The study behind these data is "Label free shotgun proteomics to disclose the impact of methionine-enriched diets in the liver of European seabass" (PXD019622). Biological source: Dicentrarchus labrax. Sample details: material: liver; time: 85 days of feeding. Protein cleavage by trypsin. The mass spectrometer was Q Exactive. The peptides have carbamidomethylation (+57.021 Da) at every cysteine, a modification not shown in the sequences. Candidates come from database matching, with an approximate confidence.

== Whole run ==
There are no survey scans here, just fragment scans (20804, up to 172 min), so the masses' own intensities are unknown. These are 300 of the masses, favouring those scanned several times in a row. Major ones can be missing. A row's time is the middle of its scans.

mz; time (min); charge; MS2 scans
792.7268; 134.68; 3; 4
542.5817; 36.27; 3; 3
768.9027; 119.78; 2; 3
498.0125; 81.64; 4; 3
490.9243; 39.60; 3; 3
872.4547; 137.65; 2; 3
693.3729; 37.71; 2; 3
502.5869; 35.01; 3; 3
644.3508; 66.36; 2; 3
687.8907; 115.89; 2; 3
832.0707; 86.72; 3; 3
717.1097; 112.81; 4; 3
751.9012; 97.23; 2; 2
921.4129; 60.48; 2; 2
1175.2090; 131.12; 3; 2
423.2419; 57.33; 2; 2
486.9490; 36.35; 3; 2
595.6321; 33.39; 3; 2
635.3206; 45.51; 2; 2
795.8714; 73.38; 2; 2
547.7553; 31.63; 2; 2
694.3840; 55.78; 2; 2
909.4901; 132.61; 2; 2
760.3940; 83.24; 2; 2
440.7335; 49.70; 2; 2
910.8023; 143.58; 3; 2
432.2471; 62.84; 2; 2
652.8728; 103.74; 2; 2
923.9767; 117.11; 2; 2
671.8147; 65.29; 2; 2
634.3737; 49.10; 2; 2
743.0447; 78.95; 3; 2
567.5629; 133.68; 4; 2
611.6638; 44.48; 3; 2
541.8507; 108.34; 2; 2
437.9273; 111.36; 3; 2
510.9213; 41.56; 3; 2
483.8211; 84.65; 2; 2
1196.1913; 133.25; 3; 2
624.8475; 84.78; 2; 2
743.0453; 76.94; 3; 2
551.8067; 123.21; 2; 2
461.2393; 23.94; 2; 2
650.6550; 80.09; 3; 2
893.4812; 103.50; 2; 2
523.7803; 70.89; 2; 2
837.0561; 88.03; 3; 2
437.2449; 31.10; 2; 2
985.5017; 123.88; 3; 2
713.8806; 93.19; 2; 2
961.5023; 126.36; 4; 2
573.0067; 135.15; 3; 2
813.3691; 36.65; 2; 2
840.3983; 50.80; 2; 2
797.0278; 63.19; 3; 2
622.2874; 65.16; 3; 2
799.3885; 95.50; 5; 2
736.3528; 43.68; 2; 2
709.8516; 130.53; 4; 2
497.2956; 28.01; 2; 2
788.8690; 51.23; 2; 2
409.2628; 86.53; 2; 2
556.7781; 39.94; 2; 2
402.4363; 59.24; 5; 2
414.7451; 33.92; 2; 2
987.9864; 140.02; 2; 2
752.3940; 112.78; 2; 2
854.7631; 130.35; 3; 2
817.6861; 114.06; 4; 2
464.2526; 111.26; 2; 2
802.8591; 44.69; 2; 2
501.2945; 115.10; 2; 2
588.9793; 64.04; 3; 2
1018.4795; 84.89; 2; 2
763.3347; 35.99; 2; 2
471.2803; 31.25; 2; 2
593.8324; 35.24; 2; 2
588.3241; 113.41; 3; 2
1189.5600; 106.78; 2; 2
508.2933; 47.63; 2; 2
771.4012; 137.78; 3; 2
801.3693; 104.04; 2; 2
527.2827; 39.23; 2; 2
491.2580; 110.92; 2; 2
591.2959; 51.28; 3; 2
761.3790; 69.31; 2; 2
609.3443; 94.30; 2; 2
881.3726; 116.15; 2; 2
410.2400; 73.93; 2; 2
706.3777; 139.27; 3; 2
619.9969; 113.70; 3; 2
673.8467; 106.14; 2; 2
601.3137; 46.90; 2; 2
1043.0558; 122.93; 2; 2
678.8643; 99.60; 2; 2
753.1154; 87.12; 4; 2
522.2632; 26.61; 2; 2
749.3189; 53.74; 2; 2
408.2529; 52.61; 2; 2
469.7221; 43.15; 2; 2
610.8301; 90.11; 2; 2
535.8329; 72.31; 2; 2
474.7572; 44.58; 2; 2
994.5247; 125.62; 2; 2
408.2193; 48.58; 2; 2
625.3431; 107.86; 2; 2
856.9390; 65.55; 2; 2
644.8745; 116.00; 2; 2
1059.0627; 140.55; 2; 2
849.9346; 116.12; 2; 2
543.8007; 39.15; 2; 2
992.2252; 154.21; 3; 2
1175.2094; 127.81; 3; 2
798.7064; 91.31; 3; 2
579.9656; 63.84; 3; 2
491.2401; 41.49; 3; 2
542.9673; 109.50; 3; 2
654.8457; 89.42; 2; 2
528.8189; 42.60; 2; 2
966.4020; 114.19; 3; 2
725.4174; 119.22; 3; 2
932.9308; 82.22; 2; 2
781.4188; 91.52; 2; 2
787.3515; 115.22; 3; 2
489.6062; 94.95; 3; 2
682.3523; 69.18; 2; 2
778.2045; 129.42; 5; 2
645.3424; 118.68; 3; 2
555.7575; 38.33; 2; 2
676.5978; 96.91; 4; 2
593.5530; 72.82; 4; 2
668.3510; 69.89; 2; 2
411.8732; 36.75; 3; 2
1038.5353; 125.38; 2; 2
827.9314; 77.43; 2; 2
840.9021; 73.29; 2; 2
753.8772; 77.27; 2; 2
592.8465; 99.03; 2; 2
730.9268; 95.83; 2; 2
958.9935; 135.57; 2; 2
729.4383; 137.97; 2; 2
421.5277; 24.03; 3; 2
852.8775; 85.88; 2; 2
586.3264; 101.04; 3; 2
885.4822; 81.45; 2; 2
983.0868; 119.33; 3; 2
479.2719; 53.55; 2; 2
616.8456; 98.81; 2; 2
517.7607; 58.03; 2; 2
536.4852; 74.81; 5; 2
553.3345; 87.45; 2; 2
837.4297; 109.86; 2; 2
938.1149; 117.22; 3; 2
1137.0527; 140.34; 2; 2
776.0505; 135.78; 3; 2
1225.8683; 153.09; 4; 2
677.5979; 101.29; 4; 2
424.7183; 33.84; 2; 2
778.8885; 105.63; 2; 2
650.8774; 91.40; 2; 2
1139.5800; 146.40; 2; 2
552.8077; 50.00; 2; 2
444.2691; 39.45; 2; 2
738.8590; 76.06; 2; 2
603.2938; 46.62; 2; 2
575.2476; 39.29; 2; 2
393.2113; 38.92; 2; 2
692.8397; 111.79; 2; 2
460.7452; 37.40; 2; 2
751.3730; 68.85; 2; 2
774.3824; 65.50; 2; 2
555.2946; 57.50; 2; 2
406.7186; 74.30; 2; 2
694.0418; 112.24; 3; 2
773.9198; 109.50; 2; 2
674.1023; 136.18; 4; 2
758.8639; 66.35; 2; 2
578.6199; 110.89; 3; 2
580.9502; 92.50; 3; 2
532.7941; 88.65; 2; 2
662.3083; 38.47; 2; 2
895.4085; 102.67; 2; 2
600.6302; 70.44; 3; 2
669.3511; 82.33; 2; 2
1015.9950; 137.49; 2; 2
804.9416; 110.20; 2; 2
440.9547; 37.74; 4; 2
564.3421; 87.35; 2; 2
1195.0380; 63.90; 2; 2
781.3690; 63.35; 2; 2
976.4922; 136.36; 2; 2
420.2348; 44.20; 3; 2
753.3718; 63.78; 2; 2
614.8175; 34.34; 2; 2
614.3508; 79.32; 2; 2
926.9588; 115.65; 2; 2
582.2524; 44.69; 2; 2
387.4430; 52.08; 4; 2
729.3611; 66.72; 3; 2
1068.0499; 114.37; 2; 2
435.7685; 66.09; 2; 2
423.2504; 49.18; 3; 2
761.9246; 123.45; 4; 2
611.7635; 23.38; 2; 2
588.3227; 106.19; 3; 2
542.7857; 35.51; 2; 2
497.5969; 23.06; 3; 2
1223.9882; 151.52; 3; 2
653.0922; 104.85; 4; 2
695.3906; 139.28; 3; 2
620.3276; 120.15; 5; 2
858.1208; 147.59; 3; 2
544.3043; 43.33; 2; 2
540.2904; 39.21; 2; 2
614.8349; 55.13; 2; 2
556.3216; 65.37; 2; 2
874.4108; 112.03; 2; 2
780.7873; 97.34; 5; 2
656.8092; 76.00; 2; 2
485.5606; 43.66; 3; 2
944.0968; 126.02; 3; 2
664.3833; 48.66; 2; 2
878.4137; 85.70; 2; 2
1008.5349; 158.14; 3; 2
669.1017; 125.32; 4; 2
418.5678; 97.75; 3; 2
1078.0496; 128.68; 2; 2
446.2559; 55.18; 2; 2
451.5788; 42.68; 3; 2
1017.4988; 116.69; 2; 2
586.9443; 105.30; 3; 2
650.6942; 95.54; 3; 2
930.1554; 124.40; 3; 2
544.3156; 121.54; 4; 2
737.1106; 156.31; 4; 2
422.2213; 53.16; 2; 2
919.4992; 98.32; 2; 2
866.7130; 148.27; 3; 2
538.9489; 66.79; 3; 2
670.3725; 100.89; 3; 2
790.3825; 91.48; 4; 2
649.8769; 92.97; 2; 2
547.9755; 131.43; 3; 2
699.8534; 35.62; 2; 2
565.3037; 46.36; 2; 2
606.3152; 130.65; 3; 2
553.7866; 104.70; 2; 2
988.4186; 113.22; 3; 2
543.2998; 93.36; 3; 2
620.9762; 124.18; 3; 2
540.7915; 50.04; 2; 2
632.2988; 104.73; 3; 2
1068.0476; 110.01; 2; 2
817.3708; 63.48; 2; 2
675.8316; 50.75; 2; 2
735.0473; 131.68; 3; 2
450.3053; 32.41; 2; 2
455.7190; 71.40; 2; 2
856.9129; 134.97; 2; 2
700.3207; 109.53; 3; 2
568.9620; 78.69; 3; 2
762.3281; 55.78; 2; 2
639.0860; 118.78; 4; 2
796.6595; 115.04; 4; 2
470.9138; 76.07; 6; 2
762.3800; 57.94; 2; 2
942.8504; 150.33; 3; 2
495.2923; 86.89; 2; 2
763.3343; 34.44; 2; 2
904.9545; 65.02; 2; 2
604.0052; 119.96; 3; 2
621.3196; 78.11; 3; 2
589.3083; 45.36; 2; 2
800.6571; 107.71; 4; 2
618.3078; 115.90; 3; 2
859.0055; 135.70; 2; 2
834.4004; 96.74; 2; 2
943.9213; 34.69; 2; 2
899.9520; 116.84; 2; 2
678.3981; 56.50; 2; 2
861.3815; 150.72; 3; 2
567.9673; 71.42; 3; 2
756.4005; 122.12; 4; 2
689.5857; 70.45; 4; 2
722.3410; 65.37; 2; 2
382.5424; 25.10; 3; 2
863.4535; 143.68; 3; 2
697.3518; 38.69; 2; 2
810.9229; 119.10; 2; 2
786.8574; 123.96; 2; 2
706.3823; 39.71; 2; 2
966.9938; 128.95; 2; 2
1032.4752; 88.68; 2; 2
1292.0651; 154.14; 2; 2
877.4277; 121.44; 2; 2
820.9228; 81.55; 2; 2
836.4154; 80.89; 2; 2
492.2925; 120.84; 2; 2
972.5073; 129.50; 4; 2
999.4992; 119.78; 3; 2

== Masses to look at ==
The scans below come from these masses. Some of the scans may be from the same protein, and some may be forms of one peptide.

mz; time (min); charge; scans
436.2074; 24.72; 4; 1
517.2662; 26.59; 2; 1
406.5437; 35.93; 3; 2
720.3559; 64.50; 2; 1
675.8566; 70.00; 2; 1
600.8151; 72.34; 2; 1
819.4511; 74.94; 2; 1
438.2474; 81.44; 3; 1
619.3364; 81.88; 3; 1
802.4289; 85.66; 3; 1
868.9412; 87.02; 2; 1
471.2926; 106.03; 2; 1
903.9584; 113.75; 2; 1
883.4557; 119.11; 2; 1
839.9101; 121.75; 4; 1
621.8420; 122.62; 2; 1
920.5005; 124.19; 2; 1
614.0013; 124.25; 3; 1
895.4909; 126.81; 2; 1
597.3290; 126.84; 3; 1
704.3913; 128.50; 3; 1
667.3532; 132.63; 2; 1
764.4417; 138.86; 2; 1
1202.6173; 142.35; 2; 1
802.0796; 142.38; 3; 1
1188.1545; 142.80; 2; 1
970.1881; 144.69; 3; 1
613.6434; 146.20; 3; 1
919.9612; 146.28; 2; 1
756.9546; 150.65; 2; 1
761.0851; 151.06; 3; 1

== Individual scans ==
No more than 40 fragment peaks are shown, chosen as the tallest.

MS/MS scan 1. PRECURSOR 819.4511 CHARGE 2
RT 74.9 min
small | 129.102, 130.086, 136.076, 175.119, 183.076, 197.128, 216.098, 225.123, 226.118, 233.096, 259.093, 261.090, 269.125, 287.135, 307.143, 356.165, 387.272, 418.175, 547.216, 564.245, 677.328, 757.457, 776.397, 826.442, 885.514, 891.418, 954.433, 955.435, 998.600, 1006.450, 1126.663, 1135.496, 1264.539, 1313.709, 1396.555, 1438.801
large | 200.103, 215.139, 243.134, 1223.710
Potential peptides: {"AQSQPQLQAGEILVR": "99%"}
Fragment matches:
  175.119 y1
  387.272 y3
  757.457 y7
  885.514 y8
  998.600 y9
  1126.663 y10
  1223.710 y11
  1438.801 y13
  200.103 b2
  287.135 b3
  183.076 b2-NH3
  269.125 b3-H2O

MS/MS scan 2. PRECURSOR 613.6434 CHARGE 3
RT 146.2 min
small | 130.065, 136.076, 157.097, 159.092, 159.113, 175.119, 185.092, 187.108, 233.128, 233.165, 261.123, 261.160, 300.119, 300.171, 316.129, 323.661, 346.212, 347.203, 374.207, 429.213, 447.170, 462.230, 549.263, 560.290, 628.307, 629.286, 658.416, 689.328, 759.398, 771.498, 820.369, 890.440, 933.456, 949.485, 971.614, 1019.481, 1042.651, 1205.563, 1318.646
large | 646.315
Potential peptides: {"LFPYIWEMLPSDATR": "99%"}
Fragment matches:
  175.119 y1
  347.203 y3
  462.230 y4
  549.263 y5
  646.315 y6
  323.661 y6²⁺
  759.398 y7
  890.440 y8
  1019.481 y9
  1205.563 y10
  1318.646 y11
  261.160 b2
  949.485 b7
  628.307 y6-H2O
  629.286 y6-NH3
  233.165 a2
  157.097 PS-CO internal
  185.092 PS internal
  233.128 PY-CO internal
  261.123 PY internal
  300.119 PSD internal
  300.171 IW internal
  316.129 WE internal
  374.207 PYI internal
  429.213 IWE internal
  447.170 WEM internal
  560.290 PYIW internal
  689.328 PYIWE internal
  820.369 PYIWEM internal
  136.076 imm(Y)
  159.092 imm(W)

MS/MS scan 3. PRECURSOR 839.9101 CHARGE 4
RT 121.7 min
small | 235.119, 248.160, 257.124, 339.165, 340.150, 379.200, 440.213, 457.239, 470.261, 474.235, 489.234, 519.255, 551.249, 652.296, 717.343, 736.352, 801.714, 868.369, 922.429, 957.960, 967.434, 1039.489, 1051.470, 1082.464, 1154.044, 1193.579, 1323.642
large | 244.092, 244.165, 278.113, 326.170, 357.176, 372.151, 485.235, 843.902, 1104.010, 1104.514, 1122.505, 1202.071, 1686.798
Potential peptides: {"GAQDILNELPVEYVEPHELKDVSETGDMTK": "99%"}
Fragment matches:
  248.160 y2
  379.200 y3
  551.249 y5
  652.296 y6
  868.369 y8
  967.434 y9
  1082.464 y10
  1323.642 y12
  1686.798 y15
  843.902 y15²⁺
  957.960 y17²⁺
  1039.489 y18²⁺
  1104.010 y19²⁺
  1202.071 y21²⁺
  801.714 y21³⁺
  257.124 b3
  372.151 b4
  485.235 b5
  457.239 a5
  235.119 PH internal
  244.092 QD internal
  326.170 PVE internal
  357.176 QDI internal
  470.261 QDIL internal
  489.234 PVEY internal
  717.343 PVEYVE internal
  1104.514 y19²⁺ M+1

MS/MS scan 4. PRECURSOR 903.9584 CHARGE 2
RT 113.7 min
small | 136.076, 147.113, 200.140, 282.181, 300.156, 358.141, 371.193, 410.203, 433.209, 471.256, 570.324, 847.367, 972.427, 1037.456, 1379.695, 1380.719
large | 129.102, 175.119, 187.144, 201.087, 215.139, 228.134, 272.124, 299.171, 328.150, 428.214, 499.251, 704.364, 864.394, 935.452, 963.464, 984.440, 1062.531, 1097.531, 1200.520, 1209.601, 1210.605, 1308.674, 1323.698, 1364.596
Potential peptides: {"AGVAEAVFVVCPMETVK": "99%"}
Fragment matches:
  147.113 y1
  704.364 y6
  864.394 y7
  963.464 y8
  1062.531 y9
  1209.601 y10
  1308.674 y11
  1379.695 y12
  228.134 b3
  299.171 b4
  428.214 b5
  499.251 b6
  129.102 y1-H2O
  847.367 y7-NH3
  410.203 b5-H2O
  200.140 a3
  471.256 a6
  201.087 AE internal
  272.124 AEA internal
  300.156 VAE internal
  358.141 PME internal
  371.193 VAEA internal
  1210.605 y10 M+1

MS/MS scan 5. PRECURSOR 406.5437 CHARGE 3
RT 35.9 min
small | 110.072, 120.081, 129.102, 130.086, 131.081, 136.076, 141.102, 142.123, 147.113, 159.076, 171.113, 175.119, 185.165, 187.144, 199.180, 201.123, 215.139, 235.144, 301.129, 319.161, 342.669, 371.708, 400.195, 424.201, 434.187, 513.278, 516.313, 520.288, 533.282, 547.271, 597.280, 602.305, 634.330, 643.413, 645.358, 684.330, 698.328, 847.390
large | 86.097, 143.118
Potential peptides: {"TGIVYHIDGDK": "99%"}
Fragment matches:
  147.113 y1
  319.161 y3
  434.187 y4
  547.271 y5
  684.330 y6
  342.669 y6²⁺
  847.390 y7
  424.201 y7²⁺
  159.076 b2
  129.102 y1-H2O
  130.086 y1-NH3
  131.081 a2
  143.118 GI-CO internal
  171.113 GI internal
  301.129 YH internal
  400.195 VYH internal
  513.278 IVYH internal
  86.097 imm(L/I)
  110.072 imm(H)
  136.076 imm(Y)

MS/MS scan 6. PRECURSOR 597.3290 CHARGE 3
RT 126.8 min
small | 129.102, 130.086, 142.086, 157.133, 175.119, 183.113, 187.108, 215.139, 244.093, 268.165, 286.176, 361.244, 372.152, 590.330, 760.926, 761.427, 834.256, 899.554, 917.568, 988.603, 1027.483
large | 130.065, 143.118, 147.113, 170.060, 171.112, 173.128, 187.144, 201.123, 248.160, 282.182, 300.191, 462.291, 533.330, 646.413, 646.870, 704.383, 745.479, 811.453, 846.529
Potential peptides: {"ISVMGGEQAATVLATITK": "99%"}
Fragment matches:
  147.113 y1
  248.160 y2
  361.244 y3
  462.291 y4
  533.330 y5
  646.413 y6
  745.479 y7
  846.529 y8
  917.568 y9
  988.603 y10
  201.123 b2
  300.191 b3
  129.102 y1-H2O
  130.086 y1-NH3
  899.554 y9-H2O
  183.113 b2-H2O
  282.182 b3-H2O
  1027.483 b11-H2O
  173.128 a2
  187.108 SV internal
  187.144 TI-CO internal
  215.139 TI internal
  244.093 GGE internal
  268.165 LAT-H2O internal
  286.176 LAT internal
  372.152 GGEQ internal

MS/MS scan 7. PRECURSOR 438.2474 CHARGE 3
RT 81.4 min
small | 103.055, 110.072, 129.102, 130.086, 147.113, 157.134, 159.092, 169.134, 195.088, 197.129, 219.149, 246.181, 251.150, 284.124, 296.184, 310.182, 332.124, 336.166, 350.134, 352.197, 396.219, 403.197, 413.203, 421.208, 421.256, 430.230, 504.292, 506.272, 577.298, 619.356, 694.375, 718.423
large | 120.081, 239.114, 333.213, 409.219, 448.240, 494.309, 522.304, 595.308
Potential peptides: {"THLGLPVFN[+0.9840]SVK": "99%"}
Fragment matches:
  147.113 y1
  246.181 y2
  333.213 y3
  448.240 y4
  595.308 y5
  694.375 y6
  396.219 y7²⁺
  239.114 b2
  352.197 b3
  409.219 b4
  522.304 b5
  619.356 b6
  310.182 b6²⁺
  718.423 b7
  129.102 y1-H2O
  130.086 y1-NH3
  430.230 y4-H2O
  577.298 y5-H2O
  504.292 b5-H2O
  494.309 a5
  169.134 PV-CO internal
  197.129 PV internal
  251.150 HL internal
  332.124 FN[+0.9840]S-H2O internal
  350.134 FN[+0.9840]S internal
  421.256 HLGL internal
  110.072 imm(H)
  120.081 imm(F)

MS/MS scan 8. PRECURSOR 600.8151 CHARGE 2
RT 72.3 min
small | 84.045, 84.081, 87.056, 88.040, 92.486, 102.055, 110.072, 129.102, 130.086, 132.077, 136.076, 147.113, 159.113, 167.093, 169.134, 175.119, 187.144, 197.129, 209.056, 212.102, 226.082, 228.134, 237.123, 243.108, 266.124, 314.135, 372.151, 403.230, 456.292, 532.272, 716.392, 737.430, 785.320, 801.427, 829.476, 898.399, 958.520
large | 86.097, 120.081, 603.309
Potential peptides: {"NQELLAEIDR": "99%"}
Fragment matches:
  175.119 y1
  403.230 y3
  532.272 y4
  603.309 y5
  716.392 y6
  829.476 y7
  958.520 y8
  243.108 b2
  372.151 b3
  226.082 b2-NH3
  87.056 a1
  84.045 imm(E-H2O)
  86.097 imm(L/I)
  88.040 imm(D)
  102.055 imm(E)

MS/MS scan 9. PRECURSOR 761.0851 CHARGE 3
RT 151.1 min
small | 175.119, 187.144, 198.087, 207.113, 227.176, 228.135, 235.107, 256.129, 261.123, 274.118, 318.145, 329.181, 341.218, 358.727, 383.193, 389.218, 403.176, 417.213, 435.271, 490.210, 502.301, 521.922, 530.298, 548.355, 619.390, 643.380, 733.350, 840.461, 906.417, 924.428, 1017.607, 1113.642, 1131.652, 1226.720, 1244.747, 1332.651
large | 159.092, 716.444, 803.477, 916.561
Potential peptides: {"FSWSPYGVLLNTISPAIFLR": "99%"}
Fragment matches:
  175.119 y1
  435.271 y3
  548.355 y4
  619.390 y5
  716.444 y6
  358.727 y6²⁺
  803.477 y7
  916.561 y8
  1017.607 y9
  1131.652 y10
  235.107 b2
  924.428 b8
  1113.642 y10-H2O
  1226.720 y11-H2O
  403.176 b3-H2O
  490.210 b4-H2O
  906.417 b8-H2O
  207.113 a2
  227.176 LL internal
  228.135 LN internal
  256.129 SPA internal
  261.123 PY internal
  274.118 SW internal
  318.145 PYG internal
  329.181 LNT internal
  341.218 LLN internal
  417.213 PYGV internal
  530.298 PYGVL internal
  643.380 PYGVLL internal
  159.092 imm(W)

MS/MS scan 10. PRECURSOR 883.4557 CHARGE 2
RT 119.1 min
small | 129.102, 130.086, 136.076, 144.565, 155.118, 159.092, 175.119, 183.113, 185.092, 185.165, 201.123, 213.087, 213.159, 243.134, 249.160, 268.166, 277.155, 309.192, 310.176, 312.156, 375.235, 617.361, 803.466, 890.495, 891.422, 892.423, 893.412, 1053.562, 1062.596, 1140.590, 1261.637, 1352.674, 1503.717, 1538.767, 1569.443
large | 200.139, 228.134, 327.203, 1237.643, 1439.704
Potential peptides: {"NLVSDPSYSSVLESLR": "99%"}
Fragment matches:
  175.119 y1
  375.235 y3
  617.361 y5
  803.466 y7
  890.495 y8
  1053.562 y9
  1140.590 y10
  1237.643 y11
  1352.674 y12
  1439.704 y13
  1538.767 y14
  228.134 b2
  327.203 b3
  309.192 b3-H2O
  310.176 b3-NH3
  200.139 a2
  183.113 SL-H2O internal
  185.092 PS internal
  185.165 LV-CO internal
  201.123 SL internal
  213.087 DP internal
  213.159 LV internal
  243.134 LE internal
  136.076 imm(Y)

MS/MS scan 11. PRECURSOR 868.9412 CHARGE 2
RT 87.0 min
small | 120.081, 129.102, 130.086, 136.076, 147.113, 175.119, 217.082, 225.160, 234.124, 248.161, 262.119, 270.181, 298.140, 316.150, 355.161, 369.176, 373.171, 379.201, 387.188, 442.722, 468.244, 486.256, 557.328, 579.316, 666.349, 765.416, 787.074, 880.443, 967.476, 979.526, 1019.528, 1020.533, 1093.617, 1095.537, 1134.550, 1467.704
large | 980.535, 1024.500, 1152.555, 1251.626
Potential peptides: {"KDELQSERNYLWR": "45%"}
Fragment matches:
  175.119 y1
  1251.626 y9
  373.171 b3
  486.256 b4
  355.161 b3-H2O
  468.244 b4-H2O
  136.076 imm(Y)

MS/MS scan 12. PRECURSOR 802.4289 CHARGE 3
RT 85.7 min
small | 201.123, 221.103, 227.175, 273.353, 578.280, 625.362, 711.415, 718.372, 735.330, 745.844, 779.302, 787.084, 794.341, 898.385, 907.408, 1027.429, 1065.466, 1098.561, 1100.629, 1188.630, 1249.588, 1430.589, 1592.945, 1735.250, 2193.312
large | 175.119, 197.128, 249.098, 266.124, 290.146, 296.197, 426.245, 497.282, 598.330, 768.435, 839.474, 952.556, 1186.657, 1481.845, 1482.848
Potential peptides: {"QHNSGANSKPVVSFIAGLTAPPGR": "90%"}
Fragment matches:
  175.119 y1
  426.245 y4
  497.282 y5
  598.330 y6
  711.415 y7
  768.435 y8
  839.474 y9
  952.556 y10
  1186.657 y12
  1481.845 y15
  266.124 b2
  249.098 b2-NH3
  779.302 b8-NH3
  907.408 b9-NH3
  197.128 PV internal
  296.197 PVV internal
  1482.848 y15 M+1

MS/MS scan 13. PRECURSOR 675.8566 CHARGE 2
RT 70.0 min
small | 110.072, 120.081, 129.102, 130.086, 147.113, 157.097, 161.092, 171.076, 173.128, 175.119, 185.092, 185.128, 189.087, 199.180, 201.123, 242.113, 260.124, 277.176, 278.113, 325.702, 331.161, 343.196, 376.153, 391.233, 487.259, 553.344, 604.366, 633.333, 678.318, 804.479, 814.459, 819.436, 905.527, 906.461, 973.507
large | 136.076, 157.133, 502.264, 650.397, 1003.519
Potential peptides: {"ALYPSSVNQPFK": "99%"}
Fragment matches:
  147.113 y1
  391.233 y3
  633.333 y5
  819.436 y7
  906.461 y8
  1003.519 y9
  502.264 y9²⁺
  185.128 b2
  129.102 y1-H2O
  130.086 y1-NH3
  157.133 a2
  157.097 PS-CO internal
  185.092 PS internal
  120.081 imm(F)
  136.076 imm(Y)

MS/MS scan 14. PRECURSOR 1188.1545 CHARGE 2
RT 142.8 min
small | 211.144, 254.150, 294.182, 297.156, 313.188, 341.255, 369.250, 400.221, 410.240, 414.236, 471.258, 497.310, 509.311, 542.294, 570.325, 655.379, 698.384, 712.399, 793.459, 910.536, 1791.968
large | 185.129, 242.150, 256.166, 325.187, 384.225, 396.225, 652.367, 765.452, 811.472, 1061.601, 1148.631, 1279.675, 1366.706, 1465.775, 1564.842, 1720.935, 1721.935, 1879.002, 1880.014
Potential peptides: {"IAALQSAGVVVSMSPAQLGSTIFK": "99%"}
Fragment matches:
  294.182 y2
  652.367 y6
  765.452 y7
  1061.601 y10
  1148.631 y11
  1279.675 y12
  1366.706 y13
  1465.775 y14
  1564.842 y15
  1720.935 y17
  1791.968 y18
  1879.002 y19
  185.129 b2
  256.166 b3
  369.250 b4
  497.310 b5
  655.379 b7
  712.399 b8
  811.472 b9
  910.536 b10
  793.459 b9-H2O
  341.255 a4
  242.150 LQ internal
  297.156 PAQ internal
  313.188 ALQ internal
  384.225 AALQ internal
  400.221 ALQS internal
  410.240 PAQL internal
  1721.935 y17 M+1
  1880.014 y19 M+1

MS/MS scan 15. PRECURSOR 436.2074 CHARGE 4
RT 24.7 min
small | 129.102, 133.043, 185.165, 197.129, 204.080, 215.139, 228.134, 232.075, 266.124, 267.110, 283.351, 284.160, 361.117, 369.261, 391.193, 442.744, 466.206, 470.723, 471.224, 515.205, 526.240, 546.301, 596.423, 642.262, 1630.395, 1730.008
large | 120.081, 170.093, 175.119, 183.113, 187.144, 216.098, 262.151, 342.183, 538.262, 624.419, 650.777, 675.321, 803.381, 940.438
Potential peptides: {"LNTICAEHQHFESR": "99%"}
Fragment matches:
  175.119 y1
  262.151 y2
  391.193 y3
  538.262 y4
  675.321 y5
  803.381 y6
  940.438 y7
  470.723 y7²⁺
  650.777 y10²⁺
  228.134 b2
  526.240 y8-H2O²⁺
  642.262 y10-NH3²⁺
  187.144 TI-CO internal
  197.129 TI-H2O internal
  204.080 CA-CO internal
  215.139 TI internal
  216.098 NT internal
  232.075 CA internal
  266.124 HQ internal
  267.110 EH internal
  361.117 CAE internal
  466.206 AEHQ internal
  120.081 imm(F)
  133.043 imm(C(cam))
  471.224 y7²⁺ M+1

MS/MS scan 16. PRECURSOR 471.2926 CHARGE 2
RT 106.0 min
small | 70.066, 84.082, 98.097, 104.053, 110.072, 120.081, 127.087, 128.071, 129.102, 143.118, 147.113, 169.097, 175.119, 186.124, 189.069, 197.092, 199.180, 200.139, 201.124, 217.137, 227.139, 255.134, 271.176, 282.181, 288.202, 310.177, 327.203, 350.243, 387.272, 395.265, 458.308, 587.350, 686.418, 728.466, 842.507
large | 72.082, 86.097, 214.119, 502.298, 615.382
Potential peptides: {"VNILDVIR": "99%"}
Fragment matches:
  175.119 y1
  288.202 y2
  387.272 y3
  502.298 y4
  615.382 y5
  728.466 y6
  842.507 y7
  214.119 b2
  327.203 b3
  271.176 y2-NH3
  197.092 b2-NH3
  310.177 b3-NH3
  186.124 a2
  72.082 imm(V)
  86.097 imm(L/I)

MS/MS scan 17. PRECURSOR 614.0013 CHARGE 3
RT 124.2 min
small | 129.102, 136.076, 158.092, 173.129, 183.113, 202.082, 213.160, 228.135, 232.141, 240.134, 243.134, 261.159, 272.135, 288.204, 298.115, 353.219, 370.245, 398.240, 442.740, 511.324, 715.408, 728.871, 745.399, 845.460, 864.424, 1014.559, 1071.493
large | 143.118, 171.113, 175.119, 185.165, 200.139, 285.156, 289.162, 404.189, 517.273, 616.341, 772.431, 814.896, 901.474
Potential peptides: {"GINILNSNLEGVVLDNR": "99%"}
Fragment matches:
  175.119 y1
  289.162 y2
  404.189 y3
  517.273 y4
  616.341 y5
  715.408 y6
  772.431 y7
  901.474 y8
  1014.559 y9
  171.113 b2
  285.156 b3
  398.240 b4
  511.324 b5
  158.092 y1-NH3
  272.135 y2-NH3
  143.118 a2
  370.245 a4
  185.165 VL-CO internal
  200.139 IN-CO internal
  202.082 NS internal
  213.160 VL internal
  228.135 IN internal
  243.134 LE internal

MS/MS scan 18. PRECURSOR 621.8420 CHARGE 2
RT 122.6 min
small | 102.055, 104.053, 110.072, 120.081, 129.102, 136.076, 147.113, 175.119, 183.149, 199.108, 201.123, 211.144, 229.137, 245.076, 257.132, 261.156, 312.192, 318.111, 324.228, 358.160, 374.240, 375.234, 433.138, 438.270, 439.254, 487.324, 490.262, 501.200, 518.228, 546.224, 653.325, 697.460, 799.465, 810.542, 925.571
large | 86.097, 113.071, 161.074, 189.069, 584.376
Potential peptides: {"GMEDLIPLINK": "99%"}
Fragment matches:
  147.113 y1
  261.156 y2
  374.240 y3
  487.324 y4
  584.376 y5
  697.460 y6
  810.542 y7
  925.571 y8
  189.069 b2
  318.111 b3
  433.138 b4
  546.224 b5
  129.102 y1-H2O
  161.074 a2
  518.228 a5
  183.149 IP-CO internal
  211.144 IP internal
  245.076 ED internal
  324.228 LIP internal
  358.160 EDL internal
  438.270 PLIN internal
  439.254 DLIP internal
  86.097 imm(L/I)
  102.055 imm(E)
  104.053 imm(M)

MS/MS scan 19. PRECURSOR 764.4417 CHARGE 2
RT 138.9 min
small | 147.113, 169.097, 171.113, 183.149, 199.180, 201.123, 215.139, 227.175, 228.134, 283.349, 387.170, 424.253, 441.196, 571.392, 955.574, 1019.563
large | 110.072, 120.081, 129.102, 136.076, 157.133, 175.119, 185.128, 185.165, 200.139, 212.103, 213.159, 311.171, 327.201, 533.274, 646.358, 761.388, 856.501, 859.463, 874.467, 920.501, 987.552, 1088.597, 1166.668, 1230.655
Potential peptides: {"VLNLTLIDLPGMTK": "99%"}
Fragment matches:
  147.113 y1
  533.274 y5
  646.358 y6
  761.388 y7
  874.467 y8
  987.552 y9
  1088.597 y10
  213.159 b2
  327.201 b3
  129.102 y1-H2O
  185.165 a2
  387.170 PGMT internal

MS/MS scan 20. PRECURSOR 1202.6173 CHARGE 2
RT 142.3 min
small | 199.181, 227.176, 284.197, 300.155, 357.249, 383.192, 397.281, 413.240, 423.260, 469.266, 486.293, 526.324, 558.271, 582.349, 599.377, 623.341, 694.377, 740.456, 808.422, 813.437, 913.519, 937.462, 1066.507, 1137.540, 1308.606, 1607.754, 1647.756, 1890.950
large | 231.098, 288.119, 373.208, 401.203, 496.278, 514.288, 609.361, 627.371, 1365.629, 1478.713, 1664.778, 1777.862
Potential peptides: {"TEGIILIGEIGGNAEENAAEYLK": "99%"}
Fragment matches:
  423.260 y3
  623.341 y5
  694.377 y6
  808.422 y7
  937.462 y8
  1066.507 y9
  1137.540 y10
  1308.606 y12
  1365.629 y13
  1478.713 y14
  1607.754 y15
  1664.778 y16
  1777.862 y17
  1890.950 y18
  231.098 b2
  288.119 b3
  401.203 b4
  514.288 b5
  627.371 b6
  740.456 b7
  1647.756 y16-NH3
  383.192 b4-H2O
  496.278 b5-H2O
  609.361 b6-H2O
  373.208 a4
  486.293 a5
  599.377 a6
  199.181 II-CO internal
  227.176 II internal
  284.197 GII internal
  300.155 EGI internal
  397.281 GIIL internal
  413.240 EGII internal

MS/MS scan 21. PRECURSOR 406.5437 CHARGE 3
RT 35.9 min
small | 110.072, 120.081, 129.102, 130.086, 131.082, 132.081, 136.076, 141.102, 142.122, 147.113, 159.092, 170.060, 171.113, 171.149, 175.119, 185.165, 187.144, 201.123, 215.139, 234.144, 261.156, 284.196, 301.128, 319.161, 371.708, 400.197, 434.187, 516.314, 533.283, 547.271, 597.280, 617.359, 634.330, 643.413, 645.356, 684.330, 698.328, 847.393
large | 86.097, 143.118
Same precursor as scan 5 and at about the same time. Recurring here: scan 5's y1, y3, y4, y5, y6 and y7.
Potential peptides: {"TGIVYHIDGDK": "99%"}
Fragment matches:
  147.113 y1
  319.161 y3
  434.187 y4
  547.271 y5
  684.330 y6
  847.393 y7
  129.102 y1-H2O
  130.086 y1-NH3
  131.082 a2
  400.197 VYH internal
  86.097 imm(L/I)
  110.072 imm(H)
  136.076 imm(Y)

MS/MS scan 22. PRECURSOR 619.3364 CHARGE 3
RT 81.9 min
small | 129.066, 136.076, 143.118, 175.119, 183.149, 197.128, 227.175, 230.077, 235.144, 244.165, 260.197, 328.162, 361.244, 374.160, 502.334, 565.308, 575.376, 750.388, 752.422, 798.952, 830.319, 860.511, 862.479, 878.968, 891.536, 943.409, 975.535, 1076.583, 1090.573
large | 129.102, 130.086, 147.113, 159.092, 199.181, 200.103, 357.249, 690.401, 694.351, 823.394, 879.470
Potential peptides: {"VCGRPPITDGIDTLTLK": "99%"}
Fragment matches:
  147.113 y1
  260.197 y2
  361.244 y3
  575.376 y5
  690.401 y6
  860.511 y8
  975.535 y9
  1076.583 y10
  798.952 y15²⁺
  878.968 y16²⁺
  129.102 y1-H2O
  130.086 y1-NH3
  374.160 CGR internal
  879.470 y16²⁺ M+1

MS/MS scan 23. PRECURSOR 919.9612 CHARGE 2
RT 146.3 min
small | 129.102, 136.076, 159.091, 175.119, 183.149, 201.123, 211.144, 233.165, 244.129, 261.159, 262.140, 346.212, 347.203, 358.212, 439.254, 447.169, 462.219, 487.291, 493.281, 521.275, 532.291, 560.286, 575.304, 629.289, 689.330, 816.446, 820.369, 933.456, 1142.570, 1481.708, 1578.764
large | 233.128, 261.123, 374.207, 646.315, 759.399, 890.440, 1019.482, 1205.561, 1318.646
The same neutral mass as scan 2, at another charge and at about the same time. Shared peaks include scan 2's y1, y3, y6, y7, y8, y9, y10 and y11.
Potential peptides: {"LFPYIWEMLPSDATR": "99%"}
Fragment matches:
  175.119 y1
  347.203 y3
  646.315 y6
  759.399 y7
  890.440 y8
  1019.482 y9
  1205.561 y10
  1318.646 y11
  1481.708 y12
  1578.764 y13
  261.159 b2
  358.212 b3
  521.275 b4
  629.289 y6-NH3
  233.165 a2
  493.281 a4
  183.149 LP-CO internal
  211.144 LP internal
  233.128 PY-CO internal
  261.123 PY internal
  374.207 PYI internal
  447.169 WEM internal
  560.286 PYIW internal
  689.330 PYIWE internal
  820.369 PYIWEM internal
  136.076 imm(Y)
  159.091 imm(W)

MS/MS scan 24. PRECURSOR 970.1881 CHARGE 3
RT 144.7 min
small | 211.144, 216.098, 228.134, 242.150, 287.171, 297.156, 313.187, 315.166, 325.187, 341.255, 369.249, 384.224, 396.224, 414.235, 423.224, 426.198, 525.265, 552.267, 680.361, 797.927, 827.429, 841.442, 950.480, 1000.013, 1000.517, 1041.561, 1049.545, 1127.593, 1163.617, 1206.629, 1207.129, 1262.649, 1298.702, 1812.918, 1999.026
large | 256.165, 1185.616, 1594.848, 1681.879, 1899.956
Relative to scan 14, the neutral mass is about 533.25 Da heavier. Recurring here: that scan's b3 and b4. Moved by the same mass: that scan's y2 to 827.429 (y6 here), y6 to 1185.616 (y10 here), y7 to 1298.702 (y11 here), y10 to 1594.848 (y14 here), y11 to 1681.879 (y15 here).
Potential peptides: {"IAALQSAGVVVSMSPAQLGSTIFKEFEK": "99%"}
Fragment matches:
  423.224 y3
  552.267 y4
  680.361 y5
  827.429 y6
  1041.561 y8
  1185.616 y10
  1298.702 y11
  1594.848 y14
  797.927 y14²⁺
  1681.879 y15
  841.442 y15²⁺
  1812.918 y16
  1899.956 y17
  950.480 y17²⁺
  1999.026 y18
  1000.013 y18²⁺
  1049.545 y19²⁺
  1127.593 y21²⁺
  1206.629 y23²⁺
  256.165 b3
  369.249 b4
  341.255 a4
  216.098 QS internal
  228.134 AGV internal
  242.150 LQ internal
  297.156 PAQ internal
  313.187 ALQ internal
  315.166 SAGV internal
  384.224 AALQ internal
  1000.517 y18²⁺ M+1
  1207.129 y23²⁺ M+1

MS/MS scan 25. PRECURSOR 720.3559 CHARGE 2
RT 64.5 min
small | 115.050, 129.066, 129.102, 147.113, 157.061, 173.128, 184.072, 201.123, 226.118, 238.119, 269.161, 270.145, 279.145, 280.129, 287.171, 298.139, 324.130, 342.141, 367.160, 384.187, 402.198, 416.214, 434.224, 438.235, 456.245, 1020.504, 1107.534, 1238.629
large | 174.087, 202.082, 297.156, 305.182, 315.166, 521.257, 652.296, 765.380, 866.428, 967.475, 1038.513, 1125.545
Potential peptides: {"NSLSAADETPHIGK": "90%"}
Fragment matches:
  147.113 y1
  967.475 y9
  1038.513 y10
  1125.545 y11
  1238.629 y12
  202.082 b2
  315.166 b3
  402.198 b4
  129.102 y1-H2O
  1020.504 y10-H2O
  1107.534 y11-H2O
  184.072 b2-H2O
  297.156 b3-H2O
  298.139 b3-NH3
  384.187 b4-H2O
  174.087 a2
  287.171 a3
  173.128 SL-CO internal
  201.123 SL internal

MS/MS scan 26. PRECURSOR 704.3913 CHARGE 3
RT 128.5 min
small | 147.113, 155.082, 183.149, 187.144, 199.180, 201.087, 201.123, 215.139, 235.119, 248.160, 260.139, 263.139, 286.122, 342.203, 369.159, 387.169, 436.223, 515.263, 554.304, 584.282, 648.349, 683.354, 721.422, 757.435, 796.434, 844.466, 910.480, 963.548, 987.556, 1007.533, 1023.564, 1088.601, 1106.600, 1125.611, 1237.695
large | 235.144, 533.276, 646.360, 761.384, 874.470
Against scan 19, the neutral mass is about 583.28 Da heavier. The peaks in common include that scan's y1, y5, y6, y7, y8, y9 and y10. Shifted by that mass: that scan's b2 to 796.434 (b7 here), b3 to 910.480 (b8 here).
Potential peptides: {"VYSPHVLNLTLIDLPGMTK": "99%"}
Fragment matches:
  147.113 y1
  248.160 y2
  436.223 y4
  533.276 y5
  646.360 y6
  761.384 y7
  874.470 y8
  987.556 y9
  1088.601 y10
  263.139 b2
  584.282 b5
  683.354 b6
  796.434 b7
  910.480 b8
  1023.564 b9
  1237.695 b11
  515.263 y5-H2O
  1106.600 b10-H2O
  235.144 a2
  155.082 PG internal
  187.144 LT-CO internal
  215.139 LT internal
  235.119 PH internal
  286.122 PGM internal
  342.203 LID internal
  387.169 PGMT internal

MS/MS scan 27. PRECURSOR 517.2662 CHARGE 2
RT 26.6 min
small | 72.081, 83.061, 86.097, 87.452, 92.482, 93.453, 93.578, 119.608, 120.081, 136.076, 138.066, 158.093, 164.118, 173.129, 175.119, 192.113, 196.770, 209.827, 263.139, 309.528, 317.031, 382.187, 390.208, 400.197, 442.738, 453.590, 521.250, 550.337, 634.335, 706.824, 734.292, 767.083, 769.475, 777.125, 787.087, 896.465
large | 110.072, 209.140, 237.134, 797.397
Potential peptides: {"HVYLMASGR": "99%"}
Fragment matches:
  175.119 y1
  390.208 y4
  521.250 y5
  634.335 y6
  797.397 y7
  896.465 y8
  237.134 b2
  400.197 b3
  158.093 y1-NH3
  382.187 b3-H2O
  209.140 a2
  263.139 VY internal
  72.081 imm(V)
  86.097 imm(L/I)
  110.072 imm(H)
  136.076 imm(Y)

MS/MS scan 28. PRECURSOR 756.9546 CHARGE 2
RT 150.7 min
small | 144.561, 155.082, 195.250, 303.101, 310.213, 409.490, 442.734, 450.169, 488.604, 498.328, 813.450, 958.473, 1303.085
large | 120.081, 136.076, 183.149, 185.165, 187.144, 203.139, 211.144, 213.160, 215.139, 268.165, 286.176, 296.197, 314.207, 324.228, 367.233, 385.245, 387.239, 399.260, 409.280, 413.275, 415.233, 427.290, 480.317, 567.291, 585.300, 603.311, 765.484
Potential peptides: {"VITIAPGLFSTPLLA": "99%"}
Fragment matches:
  203.139 y2
  413.275 y4
  213.160 b2
  314.207 b3
  427.290 b4
  498.328 b5
  765.484 b8
  296.197 b3-H2O
  409.280 b4-H2O
  480.317 b5-H2O
  185.165 a2
  155.082 PG internal
  183.149 PL-CO internal
  187.144 IT-CO internal
  211.144 PL internal
  215.139 IT internal
  268.165 PGL internal
  286.176 TIA internal
  324.228 PLL internal
  399.260 ITIA internal
  415.233 PGLF internal
  603.311 PGLFST internal
  120.081 imm(F)

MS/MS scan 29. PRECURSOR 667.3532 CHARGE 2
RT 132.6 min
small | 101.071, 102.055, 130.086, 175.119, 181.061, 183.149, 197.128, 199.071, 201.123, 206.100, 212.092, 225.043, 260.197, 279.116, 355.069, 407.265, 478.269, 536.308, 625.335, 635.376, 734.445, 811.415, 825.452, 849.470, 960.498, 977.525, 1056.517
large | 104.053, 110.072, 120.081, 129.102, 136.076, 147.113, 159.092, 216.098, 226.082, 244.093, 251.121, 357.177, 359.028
Potential peptides: {"NELQDVVEFLK": "99%"}
Fragment matches:
  147.113 y1
  260.197 y2
  407.265 y3
  536.308 y4
  635.376 y5
  734.445 y6
  849.470 y7
  977.525 y8
  244.093 b2
  357.177 b3
  129.102 y1-H2O
  130.086 y1-NH3
  960.498 y8-NH3
  226.082 b2-H2O
  216.098 a2
  101.071 imm(Q)
  102.055 imm(E)
  120.081 imm(F)
Likely co-fragmented peptide: MFACSLFSMIK, charge 2, m/z 667.82; its peaks: b2 279.116, y4 478.269, y5 625.335, y7 825.452, y9 1056.517

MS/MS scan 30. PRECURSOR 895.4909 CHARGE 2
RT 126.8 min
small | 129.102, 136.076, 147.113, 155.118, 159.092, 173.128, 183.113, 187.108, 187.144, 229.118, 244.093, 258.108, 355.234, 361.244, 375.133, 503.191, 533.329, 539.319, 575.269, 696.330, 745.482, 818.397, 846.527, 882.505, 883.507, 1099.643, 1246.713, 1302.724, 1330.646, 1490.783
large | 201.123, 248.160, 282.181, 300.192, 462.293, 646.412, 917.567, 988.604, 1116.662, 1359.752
The same neutral mass as scan 6, at another charge and at about the same time. Recurring here: that scan's y3, y4, y5, y6, y7, y8, y9 and y10.
Potential peptides: {"ISVMGGEQAATVLATITK": "99%"}
Fragment matches:
  147.113 y1
  248.160 y2
  361.244 y3
  462.293 y4
  533.329 y5
  646.412 y6
  745.482 y7
  846.527 y8
  917.567 y9
  988.604 y10
  1116.662 y11
  1302.724 y13
  1359.752 y14
  1490.783 y15
  201.123 b2
  300.192 b3
  129.102 y1-H2O
  1099.643 y11-NH3
  183.113 b2-H2O
  282.181 b3-H2O
  173.128 a2
  187.108 SV internal
  244.093 GGE internal
  258.108 EQ internal
  375.133 MGGE internal

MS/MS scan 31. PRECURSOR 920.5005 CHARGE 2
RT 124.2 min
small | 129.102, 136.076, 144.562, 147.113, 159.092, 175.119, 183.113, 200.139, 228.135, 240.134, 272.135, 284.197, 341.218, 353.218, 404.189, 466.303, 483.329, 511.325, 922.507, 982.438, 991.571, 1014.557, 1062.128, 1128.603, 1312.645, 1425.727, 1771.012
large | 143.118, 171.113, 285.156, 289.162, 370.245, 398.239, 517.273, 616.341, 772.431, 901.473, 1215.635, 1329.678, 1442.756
The same neutral mass as scan 17, at another charge and at about the same time. Shared peaks include scan 17's y1, y2, y3, y4, y5, y7, y8 and y9.
Potential peptides: {"GINILNSNLEGVVLDNR": "99%"}
Fragment matches:
  175.119 y1
  289.162 y2
  404.189 y3
  517.273 y4
  616.341 y5
  772.431 y7
  901.473 y8
  1014.557 y9
  1128.603 y10
  1215.635 y11
  1329.678 y12
  1442.756 y13
  171.113 b2
  285.156 b3
  398.239 b4
  511.325 b5
  272.135 y2-NH3
  1312.645 y12-NH3
  1425.727 y13-NH3
  922.507 b9-NH3
  143.118 a2
  370.245 a4
  483.329 a5
  200.139 IN-CO internal
  228.135 IN internal
  341.218 INI internal

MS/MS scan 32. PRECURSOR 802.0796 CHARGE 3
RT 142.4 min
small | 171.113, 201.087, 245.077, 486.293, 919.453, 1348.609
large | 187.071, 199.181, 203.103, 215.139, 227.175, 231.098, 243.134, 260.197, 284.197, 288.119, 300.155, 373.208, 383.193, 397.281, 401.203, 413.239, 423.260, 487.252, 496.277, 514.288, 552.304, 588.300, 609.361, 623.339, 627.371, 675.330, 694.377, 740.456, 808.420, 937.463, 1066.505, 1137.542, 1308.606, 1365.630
Same neutral mass as scan 20, in a different charge state and at about the same time. Recurring here: scan 20's y5, y6, y7, y8, y9, y10, y12 and y13.
Potential peptides: {"TEGIILIGEIGGNAEENAAEYLK": "99%"}
Fragment matches:
  260.197 y2
  423.260 y3
  552.304 y4
  623.339 y5
  694.377 y6
  808.420 y7
  937.463 y8
  1066.505 y9
  1137.542 y10
  1308.606 y12
  1365.630 y13
  231.098 b2
  288.119 b3
  401.203 b4
  514.288 b5
  627.371 b6
  740.456 b7
  919.453 y8-H2O
  1348.609 y13-NH3
  383.193 b4-H2O
  496.277 b5-H2O
  609.361 b6-H2O
  203.103 a2
  373.208 a4
  486.293 a5
  171.113 GI internal
  187.071 EG internal
  199.181 II-CO internal
  201.087 AE internal
  215.139 EI-CO internal
  227.175 II internal
  243.134 EI internal
  284.197 GII internal
  300.155 EGI internal
  397.281 GIIL internal
  413.239 EGII internal

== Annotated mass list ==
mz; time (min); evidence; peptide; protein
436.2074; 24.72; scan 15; LNTICAEHQHFESR; myo1b
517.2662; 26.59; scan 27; HVYLMASGR; Aspartate aminotransferase (A0A8C4DXH3)
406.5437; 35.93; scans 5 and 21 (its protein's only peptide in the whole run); TGIVYHIDGDK; cant1a (rests on one peptide)
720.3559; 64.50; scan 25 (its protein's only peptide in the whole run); NSLSAADETPHIGK; MAP/microtubule affinity-regulating kinase 3 (A0A8C4H934) (rests on one peptide)
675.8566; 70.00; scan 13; ALYPSSVNQPFK; myo1b
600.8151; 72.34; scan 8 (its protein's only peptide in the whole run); NQELLAEIDR; cdc42bpab (rests on one peptide)
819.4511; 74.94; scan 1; AQSQPQLQAGEILVR; VAT1
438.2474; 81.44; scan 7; THLGLPVFN[+0.9840]SVK; SUCLG1
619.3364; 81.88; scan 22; VCGRPPITDGIDTLTLK; Beta-2-glycoprotein 1 (A0A8C4HII0)
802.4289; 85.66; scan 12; QHNSGANSKPVVSFIAGLTAPPGR; SUCLG1
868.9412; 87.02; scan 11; KDELQSERNYLWR (only a guess); smc3, if the peptide is right
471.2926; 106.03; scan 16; VNILDVIR; Peroxiredoxin-like 2A (E6ZHX8)
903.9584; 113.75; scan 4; AGVAEAVFVVCPMETVK; slc25a1b
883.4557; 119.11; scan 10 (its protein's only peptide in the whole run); NLVSDPSYSSVLESLR; Sulfatase N-terminal domain-containing protein (A0A8P4GDT6) (rests on one peptide)
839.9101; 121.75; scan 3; GAQDILNELPVEYVEPHELKDVSETGDMTK; aass
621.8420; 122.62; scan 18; GMEDLIPLINK; dnm2a
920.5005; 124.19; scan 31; GINILNSNLEGVVLDNR; Complement component C8 beta chain (A0A8P4GIN7)
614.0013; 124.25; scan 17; GINILNSNLEGVVLDNR; Complement component C8 beta chain (A0A8P4GIN7)
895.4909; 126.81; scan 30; ISVMGGEQAATVLATITK; mccc2
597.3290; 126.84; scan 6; ISVMGGEQAATVLATITK; mccc2
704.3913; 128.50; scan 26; VYSPHVLNLTLIDLPGMTK; dnm2a
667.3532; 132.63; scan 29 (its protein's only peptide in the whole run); NELQDVVEFLK; yme1l1a (rests on one peptide)
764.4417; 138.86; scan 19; VLNLTLIDLPGMTK; dnm2a
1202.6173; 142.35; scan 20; TEGIILIGEIGGNAEENAAEYLK; SUCLG1
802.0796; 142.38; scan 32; TEGIILIGEIGGNAEENAAEYLK; SUCLG1
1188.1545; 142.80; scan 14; IAALQSAGVVVSMSPAQLGSTIFK; SUCLG1
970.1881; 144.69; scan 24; IAALQSAGVVVSMSPAQLGSTIFKEFEK; SUCLG1
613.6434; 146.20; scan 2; LFPYIWEMLPSDATR; aass
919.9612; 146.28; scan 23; LFPYIWEMLPSDATR; aass
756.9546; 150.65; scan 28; VITIAPGLFSTPLLA; 3-hydroxyacyl-CoA dehydrogenase type-2 (A0A8P4GI44)
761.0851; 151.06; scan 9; FSWSPYGVLLNTISPAIFLR; aass

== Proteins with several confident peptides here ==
- Scans 2, 3, 9 and 23: 3 peptides of Alpha-aminoadipic semialdehyde synthase, mitochondrial (aass, A0A8C4FA07). These scans cover residues 233-262, 432-446 and 664-683 of its 940 residues.
- Scans 7, 12, 14, 20, 24 and 32: 5 peptides of Succinate--CoA ligase [ADP/GDP-forming] subunit alpha, mitochondrial (SUCLG1, A0A8C4J0E8). These scans cover residues 72-83, 227-273 and 293-320 of its 324 residues.
- Scans 13 and 15: 2 peptides of Unconventional myosin-Ib (myo1b, A0A8C4HEV1). These scans cover residues 476-489 and 979-990 of its 1166 residues.
- Scans 18, 19 and 26: 3 peptides of Dynamin-2 (dnm2a, A0A8C4EHF6). These scans cover residues 5-15 and 124-142 of its 887 residues.